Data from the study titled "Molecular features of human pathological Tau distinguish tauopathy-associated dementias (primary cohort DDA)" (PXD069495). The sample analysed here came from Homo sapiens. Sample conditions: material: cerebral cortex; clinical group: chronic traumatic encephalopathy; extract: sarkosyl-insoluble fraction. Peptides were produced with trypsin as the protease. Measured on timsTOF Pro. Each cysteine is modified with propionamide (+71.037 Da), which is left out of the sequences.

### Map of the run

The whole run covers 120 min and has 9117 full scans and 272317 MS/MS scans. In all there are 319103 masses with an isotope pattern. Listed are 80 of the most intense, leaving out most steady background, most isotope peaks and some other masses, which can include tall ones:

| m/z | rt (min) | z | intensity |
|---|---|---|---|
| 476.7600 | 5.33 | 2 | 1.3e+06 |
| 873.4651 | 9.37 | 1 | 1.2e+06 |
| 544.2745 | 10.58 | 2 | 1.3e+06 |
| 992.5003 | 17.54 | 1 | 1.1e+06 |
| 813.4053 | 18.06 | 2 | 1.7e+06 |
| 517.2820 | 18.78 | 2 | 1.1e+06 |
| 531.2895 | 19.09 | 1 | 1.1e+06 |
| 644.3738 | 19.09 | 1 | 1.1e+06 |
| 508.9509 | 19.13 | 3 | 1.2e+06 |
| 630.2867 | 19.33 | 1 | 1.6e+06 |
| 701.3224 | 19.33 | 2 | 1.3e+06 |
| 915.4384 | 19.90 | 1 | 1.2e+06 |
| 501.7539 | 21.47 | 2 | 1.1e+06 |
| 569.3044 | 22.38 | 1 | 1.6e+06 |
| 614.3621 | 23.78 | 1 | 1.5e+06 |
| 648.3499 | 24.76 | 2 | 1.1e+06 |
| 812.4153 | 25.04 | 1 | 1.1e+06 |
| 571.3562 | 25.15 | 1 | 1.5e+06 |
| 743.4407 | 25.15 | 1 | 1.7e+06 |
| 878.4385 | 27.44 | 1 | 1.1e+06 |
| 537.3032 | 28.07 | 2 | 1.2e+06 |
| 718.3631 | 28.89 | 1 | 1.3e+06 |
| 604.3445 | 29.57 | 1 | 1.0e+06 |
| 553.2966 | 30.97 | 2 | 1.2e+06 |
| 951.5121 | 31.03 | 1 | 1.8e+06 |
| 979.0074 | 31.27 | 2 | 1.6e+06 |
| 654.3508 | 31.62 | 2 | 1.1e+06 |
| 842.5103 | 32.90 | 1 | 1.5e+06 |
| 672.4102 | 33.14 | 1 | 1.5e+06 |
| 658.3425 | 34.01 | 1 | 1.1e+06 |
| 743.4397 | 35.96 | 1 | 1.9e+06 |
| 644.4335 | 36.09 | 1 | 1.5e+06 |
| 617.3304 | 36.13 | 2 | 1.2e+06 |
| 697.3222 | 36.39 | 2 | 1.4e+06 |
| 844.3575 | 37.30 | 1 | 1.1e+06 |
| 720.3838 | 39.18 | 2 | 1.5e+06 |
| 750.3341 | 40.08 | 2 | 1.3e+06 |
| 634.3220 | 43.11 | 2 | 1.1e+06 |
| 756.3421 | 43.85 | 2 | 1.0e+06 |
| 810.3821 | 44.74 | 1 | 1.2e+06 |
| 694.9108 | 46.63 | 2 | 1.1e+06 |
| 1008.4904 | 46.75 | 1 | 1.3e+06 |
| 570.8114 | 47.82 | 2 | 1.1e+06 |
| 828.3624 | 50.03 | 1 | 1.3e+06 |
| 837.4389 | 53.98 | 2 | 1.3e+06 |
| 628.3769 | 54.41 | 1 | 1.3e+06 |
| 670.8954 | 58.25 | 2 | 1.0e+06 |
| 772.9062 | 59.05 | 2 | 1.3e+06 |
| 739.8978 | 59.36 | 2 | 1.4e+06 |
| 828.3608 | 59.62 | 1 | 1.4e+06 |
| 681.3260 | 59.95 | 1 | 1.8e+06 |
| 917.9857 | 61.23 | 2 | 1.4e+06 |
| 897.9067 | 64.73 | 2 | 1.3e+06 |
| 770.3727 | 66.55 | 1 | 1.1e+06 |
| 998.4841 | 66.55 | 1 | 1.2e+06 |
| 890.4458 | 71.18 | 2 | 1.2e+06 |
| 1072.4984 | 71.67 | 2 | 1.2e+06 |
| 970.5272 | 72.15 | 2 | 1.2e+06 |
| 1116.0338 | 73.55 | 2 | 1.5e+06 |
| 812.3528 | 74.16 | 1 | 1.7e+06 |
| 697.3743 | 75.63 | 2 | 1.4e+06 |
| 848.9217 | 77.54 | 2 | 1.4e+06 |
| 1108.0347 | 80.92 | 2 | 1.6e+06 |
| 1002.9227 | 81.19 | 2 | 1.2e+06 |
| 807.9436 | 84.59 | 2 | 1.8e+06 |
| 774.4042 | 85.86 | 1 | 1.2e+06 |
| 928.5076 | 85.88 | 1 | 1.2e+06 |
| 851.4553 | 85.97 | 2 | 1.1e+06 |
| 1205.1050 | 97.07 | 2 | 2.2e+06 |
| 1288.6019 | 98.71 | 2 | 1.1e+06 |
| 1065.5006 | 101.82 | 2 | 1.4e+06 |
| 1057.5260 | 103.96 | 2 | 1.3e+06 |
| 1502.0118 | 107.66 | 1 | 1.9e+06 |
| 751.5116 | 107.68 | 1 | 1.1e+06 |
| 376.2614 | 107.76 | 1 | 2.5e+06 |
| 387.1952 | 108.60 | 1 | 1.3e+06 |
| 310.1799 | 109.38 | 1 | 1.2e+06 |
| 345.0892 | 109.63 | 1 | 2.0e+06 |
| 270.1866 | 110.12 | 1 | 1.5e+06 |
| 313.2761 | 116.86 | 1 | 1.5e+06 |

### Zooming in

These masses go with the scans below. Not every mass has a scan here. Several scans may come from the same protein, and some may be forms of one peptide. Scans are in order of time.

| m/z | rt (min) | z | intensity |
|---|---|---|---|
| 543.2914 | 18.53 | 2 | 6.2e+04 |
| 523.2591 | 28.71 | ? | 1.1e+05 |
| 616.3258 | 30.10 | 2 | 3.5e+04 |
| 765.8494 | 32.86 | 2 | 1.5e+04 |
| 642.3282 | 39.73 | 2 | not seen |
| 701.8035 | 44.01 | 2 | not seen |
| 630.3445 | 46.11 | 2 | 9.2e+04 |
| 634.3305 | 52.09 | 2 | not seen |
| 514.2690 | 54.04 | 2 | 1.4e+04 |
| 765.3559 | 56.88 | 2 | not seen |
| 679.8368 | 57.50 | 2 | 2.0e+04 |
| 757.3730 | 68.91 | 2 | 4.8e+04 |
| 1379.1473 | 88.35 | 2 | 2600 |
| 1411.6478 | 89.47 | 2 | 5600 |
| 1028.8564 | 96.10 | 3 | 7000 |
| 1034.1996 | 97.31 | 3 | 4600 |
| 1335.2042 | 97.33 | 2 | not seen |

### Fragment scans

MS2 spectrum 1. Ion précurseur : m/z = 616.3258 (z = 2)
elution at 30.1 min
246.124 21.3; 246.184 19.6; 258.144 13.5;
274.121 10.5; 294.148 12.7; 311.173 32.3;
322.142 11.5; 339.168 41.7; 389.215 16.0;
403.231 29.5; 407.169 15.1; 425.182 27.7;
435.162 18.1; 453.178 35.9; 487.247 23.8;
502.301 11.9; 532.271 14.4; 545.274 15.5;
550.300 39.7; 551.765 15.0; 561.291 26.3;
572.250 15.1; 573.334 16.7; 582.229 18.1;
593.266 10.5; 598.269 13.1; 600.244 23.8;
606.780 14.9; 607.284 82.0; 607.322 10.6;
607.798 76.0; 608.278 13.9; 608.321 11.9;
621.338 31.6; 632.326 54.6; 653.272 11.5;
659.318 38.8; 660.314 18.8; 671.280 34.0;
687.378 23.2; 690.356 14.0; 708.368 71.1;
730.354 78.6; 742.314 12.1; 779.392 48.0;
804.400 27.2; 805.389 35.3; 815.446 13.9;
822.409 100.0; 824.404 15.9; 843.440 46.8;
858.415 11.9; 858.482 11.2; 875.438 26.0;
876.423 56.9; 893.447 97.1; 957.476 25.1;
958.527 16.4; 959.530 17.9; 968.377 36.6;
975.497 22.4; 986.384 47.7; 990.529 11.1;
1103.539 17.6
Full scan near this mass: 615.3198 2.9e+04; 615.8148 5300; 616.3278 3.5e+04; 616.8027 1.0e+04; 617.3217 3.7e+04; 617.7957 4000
Matched peaks: none made
Putative IDs: no peptide assigned

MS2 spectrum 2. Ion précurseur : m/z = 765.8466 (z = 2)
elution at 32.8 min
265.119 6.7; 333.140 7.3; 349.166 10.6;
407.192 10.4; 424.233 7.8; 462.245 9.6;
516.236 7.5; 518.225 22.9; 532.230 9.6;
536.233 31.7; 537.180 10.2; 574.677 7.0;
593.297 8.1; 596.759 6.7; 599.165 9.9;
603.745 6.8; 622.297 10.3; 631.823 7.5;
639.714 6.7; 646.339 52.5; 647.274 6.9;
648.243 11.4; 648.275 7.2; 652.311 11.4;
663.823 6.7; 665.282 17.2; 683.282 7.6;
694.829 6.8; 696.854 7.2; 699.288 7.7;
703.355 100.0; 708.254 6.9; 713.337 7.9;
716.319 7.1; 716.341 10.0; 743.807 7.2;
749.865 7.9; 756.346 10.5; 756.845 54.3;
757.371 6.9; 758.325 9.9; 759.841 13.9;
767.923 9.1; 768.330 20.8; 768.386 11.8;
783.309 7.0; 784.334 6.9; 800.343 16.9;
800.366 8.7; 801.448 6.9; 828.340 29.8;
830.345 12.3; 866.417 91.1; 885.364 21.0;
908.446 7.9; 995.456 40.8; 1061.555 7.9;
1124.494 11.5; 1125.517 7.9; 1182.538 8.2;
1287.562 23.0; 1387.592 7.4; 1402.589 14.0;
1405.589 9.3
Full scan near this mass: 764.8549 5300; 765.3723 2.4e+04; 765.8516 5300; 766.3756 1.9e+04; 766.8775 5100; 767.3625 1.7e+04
Matched peaks: {"349.166": "y2 +CR", "462.245": "y3 +I", "646.339": "y5 +PS", "703.355": "y6 +G", "866.417": "y7 +Y", "995.456": "y8 +E", "1124.494": "y9 +E", "1287.562": "y10 +Y", "1402.589": "y11 +D", "407.192": "b3 +KDY", "536.233": "b4 +E", "665.282": "b5 +E", "828.340": "b6 +Y", "885.364": "b7 +G", "1182.538": "b10 +PSI", "518.225": "b4-H2O", "647.274": "b5-H2O", "648.243": "b5-NH3", "800.343": "a6", "756.845": "precursor-H2O++", "537.180": "DYEE internal"}
Putative IDs:
#1 KDYEEYGPSICR 99%
From: Actin-related protein 3B (ACTR3B, Q9P1U1)

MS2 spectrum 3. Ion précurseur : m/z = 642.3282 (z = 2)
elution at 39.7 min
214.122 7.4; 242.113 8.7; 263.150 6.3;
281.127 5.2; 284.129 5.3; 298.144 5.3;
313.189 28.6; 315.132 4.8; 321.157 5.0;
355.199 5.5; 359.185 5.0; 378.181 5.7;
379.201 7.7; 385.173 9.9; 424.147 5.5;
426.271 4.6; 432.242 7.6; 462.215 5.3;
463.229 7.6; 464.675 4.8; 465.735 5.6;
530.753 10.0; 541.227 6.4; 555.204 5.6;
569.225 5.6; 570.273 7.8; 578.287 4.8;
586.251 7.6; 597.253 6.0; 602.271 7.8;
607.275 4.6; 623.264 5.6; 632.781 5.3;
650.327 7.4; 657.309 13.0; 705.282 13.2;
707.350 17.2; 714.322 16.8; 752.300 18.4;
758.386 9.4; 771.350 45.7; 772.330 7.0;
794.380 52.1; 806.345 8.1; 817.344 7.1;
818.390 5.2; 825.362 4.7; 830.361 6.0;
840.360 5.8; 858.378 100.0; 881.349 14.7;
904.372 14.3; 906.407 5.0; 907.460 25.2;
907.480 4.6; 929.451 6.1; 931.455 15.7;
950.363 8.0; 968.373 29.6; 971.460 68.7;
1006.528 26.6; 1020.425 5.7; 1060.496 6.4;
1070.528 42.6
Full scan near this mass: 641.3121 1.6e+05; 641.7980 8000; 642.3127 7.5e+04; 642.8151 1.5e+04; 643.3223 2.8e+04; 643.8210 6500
Matched peaks: {"570.273": "y4", "657.309": "y5 +S", "714.322": "y6 +G", "771.350": "y7 +G", "858.378": "y8 +S", "971.460": "y9 +L", "1070.528": "y10 +V", "214.122": "b2 +NV", "313.189": "b3 +V", "426.271": "b4 +L", "650.327": "y6-CH4SO", "707.350": "y7-CH4SO", "794.380": "y8-CH4SO", "840.360": "y8-H2O", "907.460": "y9-CH4SO", "1006.528": "y10-CH4SO"}
Putative IDs:
#1 NVVLSGGSTM[+15.9949]FR 99%
From: Actin-related protein 3B (ACTR3B, Q9P1U1)

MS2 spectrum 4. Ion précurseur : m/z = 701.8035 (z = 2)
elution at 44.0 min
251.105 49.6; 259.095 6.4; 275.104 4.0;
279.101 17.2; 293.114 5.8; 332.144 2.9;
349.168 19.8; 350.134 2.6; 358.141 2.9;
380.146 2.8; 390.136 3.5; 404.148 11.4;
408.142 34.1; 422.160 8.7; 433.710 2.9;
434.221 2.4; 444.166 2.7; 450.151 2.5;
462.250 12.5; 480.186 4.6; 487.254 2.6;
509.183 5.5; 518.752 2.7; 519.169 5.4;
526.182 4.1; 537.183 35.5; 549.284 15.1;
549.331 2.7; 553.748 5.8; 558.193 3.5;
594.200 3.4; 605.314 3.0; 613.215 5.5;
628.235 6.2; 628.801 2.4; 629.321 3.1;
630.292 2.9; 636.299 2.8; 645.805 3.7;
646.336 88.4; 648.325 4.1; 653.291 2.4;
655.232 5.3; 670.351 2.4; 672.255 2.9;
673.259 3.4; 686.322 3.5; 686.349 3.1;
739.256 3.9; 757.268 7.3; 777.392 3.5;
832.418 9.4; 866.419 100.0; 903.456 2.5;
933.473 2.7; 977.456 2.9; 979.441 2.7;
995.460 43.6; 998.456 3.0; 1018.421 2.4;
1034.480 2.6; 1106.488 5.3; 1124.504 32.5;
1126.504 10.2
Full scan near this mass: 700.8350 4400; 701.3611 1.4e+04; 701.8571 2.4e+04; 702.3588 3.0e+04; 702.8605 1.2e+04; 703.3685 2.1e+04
Against scan 2, this peptide measures about 128.09 Da lighter. Recurring here: that scan's y2, y3, y5, y7, y8 and y9. Moved by the same mass: scan 2's b3 to 279.101 (b2 here), b4 to 408.142 (b3 here), b5 to 537.183 (b4 here), b7 to 757.268 (b6 here).
Matched peaks: {"349.168": "y2 +CR", "462.250": "y3 +I", "549.284": "y4 +S", "646.336": "y5 +P", "866.419": "y7 +YG", "433.710": "y7++", "995.460": "y8 +E", "1124.504": "y9 +E", "279.101": "b2 +DY", "408.142": "b3 +E", "537.183": "b4 +E", "757.268": "b6 +YG", "332.144": "y2-NH3", "686.322": "y6-NH3", "977.456": "y8-H2O", "1106.488": "y9-H2O", "553.748": "y9-H2O++", "390.136": "b3-H2O", "519.169": "b4-H2O", "739.256": "b6-H2O", "251.105": "a2", "380.146": "a3", "259.095": "EE internal", "275.104": "YE-H2O internal", "293.114": "YE internal", "350.134": "EYG internal"}
Putative IDs:
#1 DYEEYGPSICR 99%
From: Actin-related protein 3B (ACTR3B, Q9P1U1)

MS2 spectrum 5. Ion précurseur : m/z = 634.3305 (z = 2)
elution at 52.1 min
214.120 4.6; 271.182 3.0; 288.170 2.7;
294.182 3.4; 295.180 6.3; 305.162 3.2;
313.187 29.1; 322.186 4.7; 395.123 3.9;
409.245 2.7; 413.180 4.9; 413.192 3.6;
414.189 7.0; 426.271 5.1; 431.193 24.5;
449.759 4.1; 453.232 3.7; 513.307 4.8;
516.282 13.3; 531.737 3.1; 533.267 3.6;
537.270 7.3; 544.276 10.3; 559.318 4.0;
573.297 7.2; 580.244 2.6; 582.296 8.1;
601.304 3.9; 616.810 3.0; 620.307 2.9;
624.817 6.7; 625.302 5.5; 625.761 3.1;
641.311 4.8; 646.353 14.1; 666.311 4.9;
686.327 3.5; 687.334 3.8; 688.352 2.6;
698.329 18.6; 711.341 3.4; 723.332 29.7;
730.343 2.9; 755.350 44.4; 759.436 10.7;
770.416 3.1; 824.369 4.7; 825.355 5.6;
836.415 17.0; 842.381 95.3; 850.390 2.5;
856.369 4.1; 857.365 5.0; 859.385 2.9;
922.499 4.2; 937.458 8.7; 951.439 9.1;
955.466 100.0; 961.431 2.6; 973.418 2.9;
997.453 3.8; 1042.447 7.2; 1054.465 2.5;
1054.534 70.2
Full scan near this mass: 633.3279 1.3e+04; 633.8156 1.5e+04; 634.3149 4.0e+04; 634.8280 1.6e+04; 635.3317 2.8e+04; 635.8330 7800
Compared with scan 3, this peptide measures about 16.00 Da lighter. The peaks in common include scan 3's b2, b3 and b4. Shifted by that mass: scan 3's y5 to 641.311, y6 to 698.329, y7 to 755.350, y8 to 842.381, y9 to 955.466.
Matched peaks: {"322.186": "y2 +FR", "453.232": "y3 +M", "641.311": "y5 +ST", "698.329": "y6 +G", "755.350": "y7 +G", "842.381": "y8 +S", "955.466": "y9 +L", "1054.534": "y10 +V", "214.120": "b2 +NV", "313.187": "b3 +V", "426.271": "b4 +L", "513.307": "b5 +S", "305.162": "y2-NH3", "824.369": "y8-H2O", "825.355": "y8-NH3", "413.180": "y8-NH3++", "937.458": "y9-H2O", "409.245": "b4-NH3"}
Putative IDs:
#1 NVVLSGGSTMFR 99%
From: Actin-related protein 3B (ACTR3B, Q9P1U1)

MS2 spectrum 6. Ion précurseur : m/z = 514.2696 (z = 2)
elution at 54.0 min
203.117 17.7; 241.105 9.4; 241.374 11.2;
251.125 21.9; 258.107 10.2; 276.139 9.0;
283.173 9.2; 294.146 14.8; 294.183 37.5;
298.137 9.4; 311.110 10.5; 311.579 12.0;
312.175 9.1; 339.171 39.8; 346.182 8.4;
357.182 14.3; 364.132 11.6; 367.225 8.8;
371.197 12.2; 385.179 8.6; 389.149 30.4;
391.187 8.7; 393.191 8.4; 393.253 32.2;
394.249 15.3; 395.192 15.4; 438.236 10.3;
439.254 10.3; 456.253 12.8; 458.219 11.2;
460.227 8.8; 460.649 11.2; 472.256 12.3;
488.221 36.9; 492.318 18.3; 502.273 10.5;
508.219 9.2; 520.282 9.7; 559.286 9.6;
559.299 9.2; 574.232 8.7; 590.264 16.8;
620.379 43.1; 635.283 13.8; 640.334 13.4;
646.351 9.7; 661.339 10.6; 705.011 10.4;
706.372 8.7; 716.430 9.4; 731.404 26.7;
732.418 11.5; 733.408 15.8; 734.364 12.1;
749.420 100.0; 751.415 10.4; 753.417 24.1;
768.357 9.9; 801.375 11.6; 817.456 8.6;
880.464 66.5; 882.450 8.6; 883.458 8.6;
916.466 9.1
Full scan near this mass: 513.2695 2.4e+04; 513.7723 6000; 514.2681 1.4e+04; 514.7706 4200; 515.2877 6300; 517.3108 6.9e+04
Matched peaks: {"294.183": "y2 +FK", "393.253": "y3 +V", "492.318": "y4 +V", "620.379": "y5 +Q", "749.420": "y6 +E", "880.464": "y7 +M", "635.283": "b5", "734.364": "b6 +V", "731.404": "y6-H2O", "251.125": "a2", "339.171": "EQV-H2O internal", "357.182": "EQV internal", "389.149": "MEQ internal", "488.221": "MEQV internal"}
Putative IDs:
#1 FMEQVVFK 99%
From: Actin-related protein 3B (ACTR3B, Q9P1U1)

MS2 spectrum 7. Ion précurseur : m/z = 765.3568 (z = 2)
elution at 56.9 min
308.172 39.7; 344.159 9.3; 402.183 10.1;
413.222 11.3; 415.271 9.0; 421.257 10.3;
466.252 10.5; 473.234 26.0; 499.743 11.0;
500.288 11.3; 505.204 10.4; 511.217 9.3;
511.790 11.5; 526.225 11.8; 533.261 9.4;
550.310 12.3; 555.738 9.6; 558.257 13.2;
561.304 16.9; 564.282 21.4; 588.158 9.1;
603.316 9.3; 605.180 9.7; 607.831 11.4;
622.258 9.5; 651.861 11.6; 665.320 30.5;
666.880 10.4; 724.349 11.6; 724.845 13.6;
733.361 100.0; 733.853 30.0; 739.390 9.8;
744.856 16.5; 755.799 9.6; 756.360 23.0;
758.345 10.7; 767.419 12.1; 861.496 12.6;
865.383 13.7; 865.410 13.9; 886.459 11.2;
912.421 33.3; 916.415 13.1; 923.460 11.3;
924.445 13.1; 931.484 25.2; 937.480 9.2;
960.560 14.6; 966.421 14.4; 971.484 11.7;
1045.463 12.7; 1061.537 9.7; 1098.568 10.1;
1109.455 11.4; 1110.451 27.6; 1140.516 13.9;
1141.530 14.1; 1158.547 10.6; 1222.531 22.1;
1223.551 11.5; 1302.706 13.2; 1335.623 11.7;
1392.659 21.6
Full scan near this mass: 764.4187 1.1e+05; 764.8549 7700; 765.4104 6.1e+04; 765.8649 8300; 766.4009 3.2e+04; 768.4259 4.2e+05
Matched peaks: {"564.282": "y4", "865.383": "y6 +WD", "1109.455": "y8 +ED", "1222.531": "y9 +I", "1335.623": "y10 +I", "1392.659": "y11 +G", "308.172": "b3 +HGI", "421.257": "b4 +I", "665.320": "b6 +ED", "966.421": "b8 +WD", "916.415": "y7-CH4SO", "1045.463": "y8-CH4SO", "1158.547": "y9-CH4SO", "733.361": "precursor-CH4SO++", "756.360": "precursor-H2O++"}
Putative IDs:
#1 HGIIEDWDLM[+15.9949]ER 99%
From: Actin-related protein 3B (ACTR3B, Q9P1U1)

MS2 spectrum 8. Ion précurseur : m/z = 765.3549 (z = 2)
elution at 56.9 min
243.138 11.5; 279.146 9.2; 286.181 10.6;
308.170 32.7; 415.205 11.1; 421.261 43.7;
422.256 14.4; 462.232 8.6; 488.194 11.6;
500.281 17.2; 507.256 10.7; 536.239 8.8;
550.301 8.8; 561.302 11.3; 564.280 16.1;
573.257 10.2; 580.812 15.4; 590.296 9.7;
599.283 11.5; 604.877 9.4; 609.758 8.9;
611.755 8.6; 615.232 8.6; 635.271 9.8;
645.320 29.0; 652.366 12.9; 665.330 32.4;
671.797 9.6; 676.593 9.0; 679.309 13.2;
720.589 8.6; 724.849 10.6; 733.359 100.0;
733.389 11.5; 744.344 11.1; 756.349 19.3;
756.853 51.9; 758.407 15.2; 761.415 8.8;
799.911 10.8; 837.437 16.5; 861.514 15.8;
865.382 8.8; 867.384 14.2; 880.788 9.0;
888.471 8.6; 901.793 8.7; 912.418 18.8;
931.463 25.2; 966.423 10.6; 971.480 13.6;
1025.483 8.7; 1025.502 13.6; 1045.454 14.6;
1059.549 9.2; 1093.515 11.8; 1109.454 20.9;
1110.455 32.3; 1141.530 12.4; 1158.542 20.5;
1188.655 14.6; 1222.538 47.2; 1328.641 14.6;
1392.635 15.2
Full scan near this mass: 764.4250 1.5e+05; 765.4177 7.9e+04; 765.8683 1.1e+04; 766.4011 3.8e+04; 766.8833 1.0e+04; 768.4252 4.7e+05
The same precursor as scan 7 and at about the same time. The peaks in common include scan 7's b4, b6, b8, y4, y6, y8, y9 and y11.
Matched peaks: {"564.280": "y4", "679.309": "y5 +D", "865.382": "y6 +W", "1109.454": "y8 +ED", "1222.538": "y9 +I", "1392.635": "y11 +GI", "308.170": "b3 +HGI", "421.261": "b4 +I", "550.301": "b5 +E", "665.330": "b6 +D", "966.423": "b8 +WD", "500.281": "y4-CH4SO", "1045.454": "y8-CH4SO", "1158.542": "y9-CH4SO", "1328.641": "y11-CH4SO", "733.359": "precursor-CH4SO++", "756.349": "precursor-H2O++", "756.853": "precursor-NH3++"}
Putative IDs:
#1 HGIIEDWDLM[+15.9949]ER 99%
From: Actin-related protein 3B (ACTR3B, Q9P1U1)

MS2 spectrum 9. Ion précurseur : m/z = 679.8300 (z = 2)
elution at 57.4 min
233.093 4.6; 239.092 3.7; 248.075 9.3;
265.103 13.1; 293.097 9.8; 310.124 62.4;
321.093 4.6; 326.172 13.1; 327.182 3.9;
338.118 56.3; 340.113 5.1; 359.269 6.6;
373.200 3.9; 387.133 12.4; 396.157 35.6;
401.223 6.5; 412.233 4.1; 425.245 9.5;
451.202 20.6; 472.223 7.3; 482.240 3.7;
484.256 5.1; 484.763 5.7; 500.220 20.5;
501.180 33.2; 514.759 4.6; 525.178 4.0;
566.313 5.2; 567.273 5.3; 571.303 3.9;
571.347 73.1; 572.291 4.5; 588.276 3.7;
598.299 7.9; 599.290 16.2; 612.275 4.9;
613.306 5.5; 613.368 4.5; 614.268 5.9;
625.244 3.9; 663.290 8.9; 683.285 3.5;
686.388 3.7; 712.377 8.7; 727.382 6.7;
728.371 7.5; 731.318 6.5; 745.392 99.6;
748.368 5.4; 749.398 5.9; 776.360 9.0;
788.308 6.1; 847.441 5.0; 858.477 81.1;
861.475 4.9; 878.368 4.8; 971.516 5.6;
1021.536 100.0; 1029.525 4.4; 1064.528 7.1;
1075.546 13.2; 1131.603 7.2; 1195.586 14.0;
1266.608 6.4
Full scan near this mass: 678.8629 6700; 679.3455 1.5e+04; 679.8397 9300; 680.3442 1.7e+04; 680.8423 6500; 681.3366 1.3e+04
Matched peaks: {"359.269": "y3 +IVK", "571.347": "y5 +PD", "745.392": "y6 +C", "373.200": "y6++", "858.477": "y7 +I", "1021.536": "y8 +Y", "1195.586": "y9 +C", "598.299": "y9++", "338.118": "b2 +YC", "501.180": "b3 +Y", "614.268": "b4 +I", "788.308": "b5 +C", "727.382": "y6-H2O", "728.371": "y6-NH3", "310.124": "a2", "326.172": "PDI internal", "387.133": "CPD internal", "451.202": "CYI internal", "500.220": "ICPD internal", "625.244": "CYIC internal"}
Putative IDs:
#1 YCYICPDIVK 99%
From: Actin-related protein 3B (ACTR3B, Q9P1U1) (or a close relative)

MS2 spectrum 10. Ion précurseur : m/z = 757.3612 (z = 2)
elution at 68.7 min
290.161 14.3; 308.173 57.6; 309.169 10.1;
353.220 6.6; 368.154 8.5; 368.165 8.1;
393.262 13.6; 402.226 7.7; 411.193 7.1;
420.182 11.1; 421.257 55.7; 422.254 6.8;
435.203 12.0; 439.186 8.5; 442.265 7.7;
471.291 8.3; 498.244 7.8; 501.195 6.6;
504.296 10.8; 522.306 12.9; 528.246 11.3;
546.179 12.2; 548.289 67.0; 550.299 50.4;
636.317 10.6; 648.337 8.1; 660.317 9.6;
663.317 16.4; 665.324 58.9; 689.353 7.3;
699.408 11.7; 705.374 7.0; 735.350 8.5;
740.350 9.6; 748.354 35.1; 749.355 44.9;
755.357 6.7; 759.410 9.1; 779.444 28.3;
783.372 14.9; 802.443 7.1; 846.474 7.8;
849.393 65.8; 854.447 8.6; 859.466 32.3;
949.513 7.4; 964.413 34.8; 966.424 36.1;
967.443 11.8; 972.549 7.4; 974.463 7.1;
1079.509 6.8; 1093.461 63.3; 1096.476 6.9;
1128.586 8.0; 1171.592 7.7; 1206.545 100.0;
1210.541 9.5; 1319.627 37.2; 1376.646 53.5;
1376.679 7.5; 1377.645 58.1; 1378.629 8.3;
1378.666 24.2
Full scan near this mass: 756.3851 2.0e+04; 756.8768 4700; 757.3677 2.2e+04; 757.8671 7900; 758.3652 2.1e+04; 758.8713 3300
Relative to scan 8, the neutral mass is about 15.99 Da lighter. Recurring here: scan 8's b3, b4, b5, b6 and b8. Shifted by that mass: that scan's y4 to 548.289, y5 to 663.317, y6 to 849.393, y8 to 1093.461, y9 to 1206.545.
Matched peaks: {"435.203": "y3 +MER", "548.289": "y4 +L", "663.317": "y5 +D", "849.393": "y6 +W", "964.413": "y7 +D", "1093.461": "y8 +E", "1206.545": "y9 +I", "1319.627": "y10 +I", "660.317": "y10++", "1376.646": "y11 +G", "308.173": "b3 +HGI", "421.257": "b4 +I", "550.299": "b5 +E", "665.324": "b6 +D", "966.424": "b8 +WD", "1079.509": "b9 +L", "1210.541": "b10 +M", "290.161": "b3-H2O", "393.262": "a4", "522.306": "a5", "748.354": "precursor-H2O++", "546.179": "EDWD internal", "1377.645": "y11 isotope"}
Putative IDs:
#1 HGIIEDWDLMER 99%
From: Actin-related protein 3B (ACTR3B, Q9P1U1)

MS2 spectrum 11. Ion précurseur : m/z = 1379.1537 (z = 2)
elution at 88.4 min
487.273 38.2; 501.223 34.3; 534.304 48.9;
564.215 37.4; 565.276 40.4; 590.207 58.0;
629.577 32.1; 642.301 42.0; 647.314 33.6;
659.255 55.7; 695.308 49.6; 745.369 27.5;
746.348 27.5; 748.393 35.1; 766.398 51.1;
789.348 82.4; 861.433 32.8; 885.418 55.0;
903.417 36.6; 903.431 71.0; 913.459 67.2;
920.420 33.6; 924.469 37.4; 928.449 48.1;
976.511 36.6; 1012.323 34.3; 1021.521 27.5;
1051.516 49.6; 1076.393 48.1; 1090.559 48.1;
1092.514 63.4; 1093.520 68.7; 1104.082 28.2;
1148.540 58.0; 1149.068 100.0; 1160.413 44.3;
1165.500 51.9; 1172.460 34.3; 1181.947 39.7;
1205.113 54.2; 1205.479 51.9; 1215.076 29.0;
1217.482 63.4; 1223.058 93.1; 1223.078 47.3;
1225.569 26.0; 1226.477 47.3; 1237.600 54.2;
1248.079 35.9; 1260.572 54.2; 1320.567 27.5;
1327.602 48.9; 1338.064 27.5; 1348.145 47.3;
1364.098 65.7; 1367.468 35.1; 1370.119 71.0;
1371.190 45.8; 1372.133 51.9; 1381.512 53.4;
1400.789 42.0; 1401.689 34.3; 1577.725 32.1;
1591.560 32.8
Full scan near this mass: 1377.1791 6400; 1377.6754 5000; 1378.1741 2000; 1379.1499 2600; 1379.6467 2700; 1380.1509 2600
Matched peaks: {"748.393": "y7", "976.511": "y9 +DL", "1223.058": "y22++", "745.369": "b7", "903.417": "b9 +AS", "885.418": "b9-H2O"}
Putative IDs:
#1 IAQPSM[+15.9949]TASPQTEEFFDLIASSQSR 60%
From: G-protein-signaling modulator 1 (GPSM1, Q86YR5), if the peptide is right

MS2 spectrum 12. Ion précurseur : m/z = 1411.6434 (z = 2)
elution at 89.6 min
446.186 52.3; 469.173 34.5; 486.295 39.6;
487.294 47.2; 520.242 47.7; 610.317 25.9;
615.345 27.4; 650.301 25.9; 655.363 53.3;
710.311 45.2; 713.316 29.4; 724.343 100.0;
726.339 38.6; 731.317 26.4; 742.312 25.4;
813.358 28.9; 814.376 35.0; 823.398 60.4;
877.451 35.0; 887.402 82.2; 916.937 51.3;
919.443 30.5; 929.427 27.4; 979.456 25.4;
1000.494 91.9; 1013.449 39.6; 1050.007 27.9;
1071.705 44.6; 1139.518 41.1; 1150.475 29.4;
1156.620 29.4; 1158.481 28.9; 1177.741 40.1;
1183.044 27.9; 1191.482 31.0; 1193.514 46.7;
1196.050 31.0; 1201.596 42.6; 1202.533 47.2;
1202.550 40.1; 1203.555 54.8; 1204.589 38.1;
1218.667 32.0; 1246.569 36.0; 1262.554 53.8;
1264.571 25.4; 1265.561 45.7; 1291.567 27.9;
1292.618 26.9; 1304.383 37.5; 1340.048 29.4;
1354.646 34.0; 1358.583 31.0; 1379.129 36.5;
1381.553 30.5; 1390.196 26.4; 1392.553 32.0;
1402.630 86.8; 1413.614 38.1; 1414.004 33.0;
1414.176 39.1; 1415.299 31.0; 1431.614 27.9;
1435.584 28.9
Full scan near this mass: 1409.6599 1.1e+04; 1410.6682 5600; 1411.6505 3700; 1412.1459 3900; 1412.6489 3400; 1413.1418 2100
Matched peaks: {"710.311": "y5", "823.398": "y6 +L", "813.358": "b8", "1150.475": "b10 +CY", "919.443": "y7-NH3", "1196.050": "y20-H2O++", "1402.630": "precursor-H2O++"}
Putative IDs:
#1 DQAVEAQACYSLGNTYTLLQDYER 60%
From: G-protein-signaling modulator 1 (GPSM1, Q86YR5), if the peptide is right

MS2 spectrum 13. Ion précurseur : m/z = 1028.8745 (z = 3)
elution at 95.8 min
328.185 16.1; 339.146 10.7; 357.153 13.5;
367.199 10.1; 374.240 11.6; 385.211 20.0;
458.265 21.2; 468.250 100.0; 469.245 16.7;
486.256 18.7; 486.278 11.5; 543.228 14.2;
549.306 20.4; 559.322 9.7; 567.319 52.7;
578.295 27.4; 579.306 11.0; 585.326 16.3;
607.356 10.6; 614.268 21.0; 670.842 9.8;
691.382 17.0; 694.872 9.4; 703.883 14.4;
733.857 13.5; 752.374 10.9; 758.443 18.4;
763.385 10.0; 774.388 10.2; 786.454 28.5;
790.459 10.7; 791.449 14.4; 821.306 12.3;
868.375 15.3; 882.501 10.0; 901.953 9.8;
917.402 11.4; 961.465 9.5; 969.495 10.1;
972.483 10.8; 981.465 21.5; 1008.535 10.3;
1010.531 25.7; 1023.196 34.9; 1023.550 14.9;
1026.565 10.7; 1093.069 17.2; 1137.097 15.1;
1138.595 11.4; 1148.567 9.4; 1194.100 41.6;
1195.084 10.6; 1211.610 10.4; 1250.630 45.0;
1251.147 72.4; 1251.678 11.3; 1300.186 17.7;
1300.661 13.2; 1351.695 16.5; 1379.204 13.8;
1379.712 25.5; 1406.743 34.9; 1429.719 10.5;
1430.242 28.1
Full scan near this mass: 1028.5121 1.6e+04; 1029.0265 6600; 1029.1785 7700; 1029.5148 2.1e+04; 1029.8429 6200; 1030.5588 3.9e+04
Matched peaks: {"578.295": "y5", "691.382": "y6 +I", "790.459": "y7 +V", "1010.531": "y9 +GY", "1406.743": "y13", "703.883": "y13++", "1093.069": "y21++", "1194.100": "y23++ +DS", "1250.630": "y24++ +I", "1300.186": "y25++ +V", "468.250": "y8-H2O++", "694.872": "y13-H2O++", "882.501": "b9-H2O", "1023.196": "precursor-NH3+++", "328.185": "VID internal"}
Putative IDs:
#1 TLTGIVIDSGDGVTHVIPVAEGYVIGSCIK 90%
From: Actin-related protein 3B (ACTR3B, Q9P1U1) (or a close relative)

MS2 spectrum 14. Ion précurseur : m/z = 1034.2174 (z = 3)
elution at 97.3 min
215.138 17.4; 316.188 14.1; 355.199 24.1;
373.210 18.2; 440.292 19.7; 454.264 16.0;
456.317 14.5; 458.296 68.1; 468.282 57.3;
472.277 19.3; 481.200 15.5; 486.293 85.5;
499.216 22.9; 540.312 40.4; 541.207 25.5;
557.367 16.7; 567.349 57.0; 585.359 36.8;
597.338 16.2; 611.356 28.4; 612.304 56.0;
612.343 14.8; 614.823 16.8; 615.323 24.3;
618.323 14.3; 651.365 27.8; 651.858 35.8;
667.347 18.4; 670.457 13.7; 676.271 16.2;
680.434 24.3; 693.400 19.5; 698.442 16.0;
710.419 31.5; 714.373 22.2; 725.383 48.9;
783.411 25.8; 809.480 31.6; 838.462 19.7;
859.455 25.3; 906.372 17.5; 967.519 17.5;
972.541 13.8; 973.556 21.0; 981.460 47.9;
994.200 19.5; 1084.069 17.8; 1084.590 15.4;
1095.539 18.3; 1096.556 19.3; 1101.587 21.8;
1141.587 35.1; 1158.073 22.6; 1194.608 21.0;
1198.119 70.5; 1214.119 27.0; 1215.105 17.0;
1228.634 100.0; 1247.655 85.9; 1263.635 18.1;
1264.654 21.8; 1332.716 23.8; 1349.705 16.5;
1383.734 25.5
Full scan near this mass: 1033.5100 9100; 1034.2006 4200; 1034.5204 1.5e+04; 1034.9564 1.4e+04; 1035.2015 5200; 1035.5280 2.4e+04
Matched peaks: none made
Putative IDs: no reliable match

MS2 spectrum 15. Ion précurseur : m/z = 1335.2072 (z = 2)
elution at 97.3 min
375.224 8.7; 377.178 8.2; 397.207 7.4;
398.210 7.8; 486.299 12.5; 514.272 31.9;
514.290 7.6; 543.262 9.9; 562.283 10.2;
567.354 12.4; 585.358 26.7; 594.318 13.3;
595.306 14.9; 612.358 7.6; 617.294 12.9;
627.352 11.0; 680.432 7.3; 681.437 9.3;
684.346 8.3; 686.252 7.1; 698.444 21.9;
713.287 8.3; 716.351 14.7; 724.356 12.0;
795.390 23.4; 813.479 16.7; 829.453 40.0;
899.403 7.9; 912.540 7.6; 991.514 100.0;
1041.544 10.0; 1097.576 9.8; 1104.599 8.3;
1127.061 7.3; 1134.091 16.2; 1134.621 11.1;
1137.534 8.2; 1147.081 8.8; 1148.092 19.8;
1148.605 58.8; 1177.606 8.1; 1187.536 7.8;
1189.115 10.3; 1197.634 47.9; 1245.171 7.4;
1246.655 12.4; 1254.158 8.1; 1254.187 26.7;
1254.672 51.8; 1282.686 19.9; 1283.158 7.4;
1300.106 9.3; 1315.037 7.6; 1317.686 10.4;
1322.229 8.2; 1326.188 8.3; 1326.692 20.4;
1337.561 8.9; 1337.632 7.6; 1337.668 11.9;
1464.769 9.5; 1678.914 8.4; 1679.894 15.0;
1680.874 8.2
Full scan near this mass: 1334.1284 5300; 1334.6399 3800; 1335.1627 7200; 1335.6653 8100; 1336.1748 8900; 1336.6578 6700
Matched peaks: {"375.224": "y4", "595.306": "y6 +GY", "724.356": "y7 +E", "795.390": "y8 +A", "991.514": "y10 +PV", "1104.599": "y11 +I", "1177.606": "y24++", "486.299": "b5", "585.358": "b6 +V", "698.444": "b7 +I", "813.479": "b8 +D", "1678.914": "b17", "1148.092": "b23++", "1197.634": "b24++ +V", "1254.187": "b25++ +I", "1282.686": "b26++ +G", "567.354": "b6-H2O", "680.432": "b7-H2O", "1245.171": "b25-H2O++", "1326.188": "precursor-H2O++", "1326.692": "precursor-NH3++", "397.207": "PVAE internal", "617.294": "PVAEGY internal"}
Putative IDs:
#1 TLTGIVIDSGDGVTHVIPVAEGYVIGS 99%
From: Actin-related protein 3B (ACTR3B, Q9P1U1) (or a close relative)

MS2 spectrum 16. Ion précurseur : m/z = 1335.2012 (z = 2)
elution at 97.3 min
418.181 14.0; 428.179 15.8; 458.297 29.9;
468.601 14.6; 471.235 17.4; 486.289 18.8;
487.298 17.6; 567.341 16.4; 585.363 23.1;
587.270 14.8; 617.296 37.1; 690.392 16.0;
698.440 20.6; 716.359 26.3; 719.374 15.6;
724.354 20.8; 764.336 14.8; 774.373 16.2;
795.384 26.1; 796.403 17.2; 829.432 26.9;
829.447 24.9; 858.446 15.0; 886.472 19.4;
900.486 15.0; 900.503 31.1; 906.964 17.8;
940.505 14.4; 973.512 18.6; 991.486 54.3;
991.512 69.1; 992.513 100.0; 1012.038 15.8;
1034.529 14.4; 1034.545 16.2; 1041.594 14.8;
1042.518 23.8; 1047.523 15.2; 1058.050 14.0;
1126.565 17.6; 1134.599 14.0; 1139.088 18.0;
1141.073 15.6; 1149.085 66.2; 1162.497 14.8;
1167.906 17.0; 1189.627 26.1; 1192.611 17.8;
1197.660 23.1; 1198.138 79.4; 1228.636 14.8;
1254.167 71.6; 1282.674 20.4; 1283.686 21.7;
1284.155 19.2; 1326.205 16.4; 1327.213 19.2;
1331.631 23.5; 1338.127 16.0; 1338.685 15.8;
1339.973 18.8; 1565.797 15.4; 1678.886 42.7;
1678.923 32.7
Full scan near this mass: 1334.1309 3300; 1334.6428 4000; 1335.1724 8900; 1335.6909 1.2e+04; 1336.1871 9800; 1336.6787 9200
The same precursor as scan 15 and at about the same time. Shared peaks include scan 15's b6, b7, b17, b25++, b26++, y7, y8 and y10.
Matched peaks: {"724.354": "y7", "795.384": "y8 +A", "991.512": "y10 +PV", "1149.085": "y23++", "486.289": "b5", "585.363": "b6 +V", "698.440": "b7 +I", "900.503": "b9 +DS", "1228.636": "b13", "1565.797": "b16 +THV", "1678.886": "b17 +I", "1254.167": "b25++", "1282.674": "b26++ +G", "973.512": "y10-H2O", "567.341": "b6-H2O", "1139.088": "b23-H2O++", "458.297": "a5", "1326.205": "precursor-H2O++"}
Putative IDs:
#1 TLTGIVIDSGDGVTHVIPVAEGYVIGS 90%
From: Actin-related protein 3B (ACTR3B, Q9P1U1) (or a close relative)

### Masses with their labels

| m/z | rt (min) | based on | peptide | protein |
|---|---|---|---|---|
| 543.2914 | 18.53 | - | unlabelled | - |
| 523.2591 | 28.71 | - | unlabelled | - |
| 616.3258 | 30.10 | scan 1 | unlabelled | - |
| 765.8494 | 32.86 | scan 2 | KDYEEYGPSICR | ACTR3B |
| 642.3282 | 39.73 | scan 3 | NVVLSGGSTM[+15.9949]FR | ACTR3B |
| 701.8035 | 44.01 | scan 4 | DYEEYGPSICR | ACTR3B |
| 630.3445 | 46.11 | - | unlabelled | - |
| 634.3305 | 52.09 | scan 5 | NVVLSGGSTMFR | ACTR3B |
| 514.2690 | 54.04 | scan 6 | FMEQVVFK | ACTR3B |
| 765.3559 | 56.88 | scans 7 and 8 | HGIIEDWDLM[+15.9949]ER | ACTR3B |
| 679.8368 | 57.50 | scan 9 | YCYICPDIVK | ACTR3B (or a close relative) |
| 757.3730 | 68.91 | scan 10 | HGIIEDWDLMER | ACTR3B |
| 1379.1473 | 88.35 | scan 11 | IAQPSM[+15.9949]TASPQTEEFFDLIASSQSR (uncertain) | GPSM1, if the peptide is right |
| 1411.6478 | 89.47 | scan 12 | DQAVEAQACYSLGNTYTLLQDYER (uncertain) | GPSM1, if the peptide is right |
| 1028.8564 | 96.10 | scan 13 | TLTGIVIDSGDGVTHVIPVAEGYVIGSCIK | ACTR3B (or a close relative) |
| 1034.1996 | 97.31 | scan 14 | unlabelled | - |
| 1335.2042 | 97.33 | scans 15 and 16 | TLTGIVIDSGDGVTHVIPVAEGYVIGS | ACTR3B (or a close relative) |

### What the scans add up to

- Scans 2, 3, 4, 5, 6, 7, 8, 9, 10, 13, 15 and 16: 8 peptides of Actin-related protein 3B (ACTR3B, Q9P1U1). These scans cover residues 80-99, 162-191, 231-240, 318-329 and 398-409 of its 418 residues. 3 of the peptides could also come from a close relative.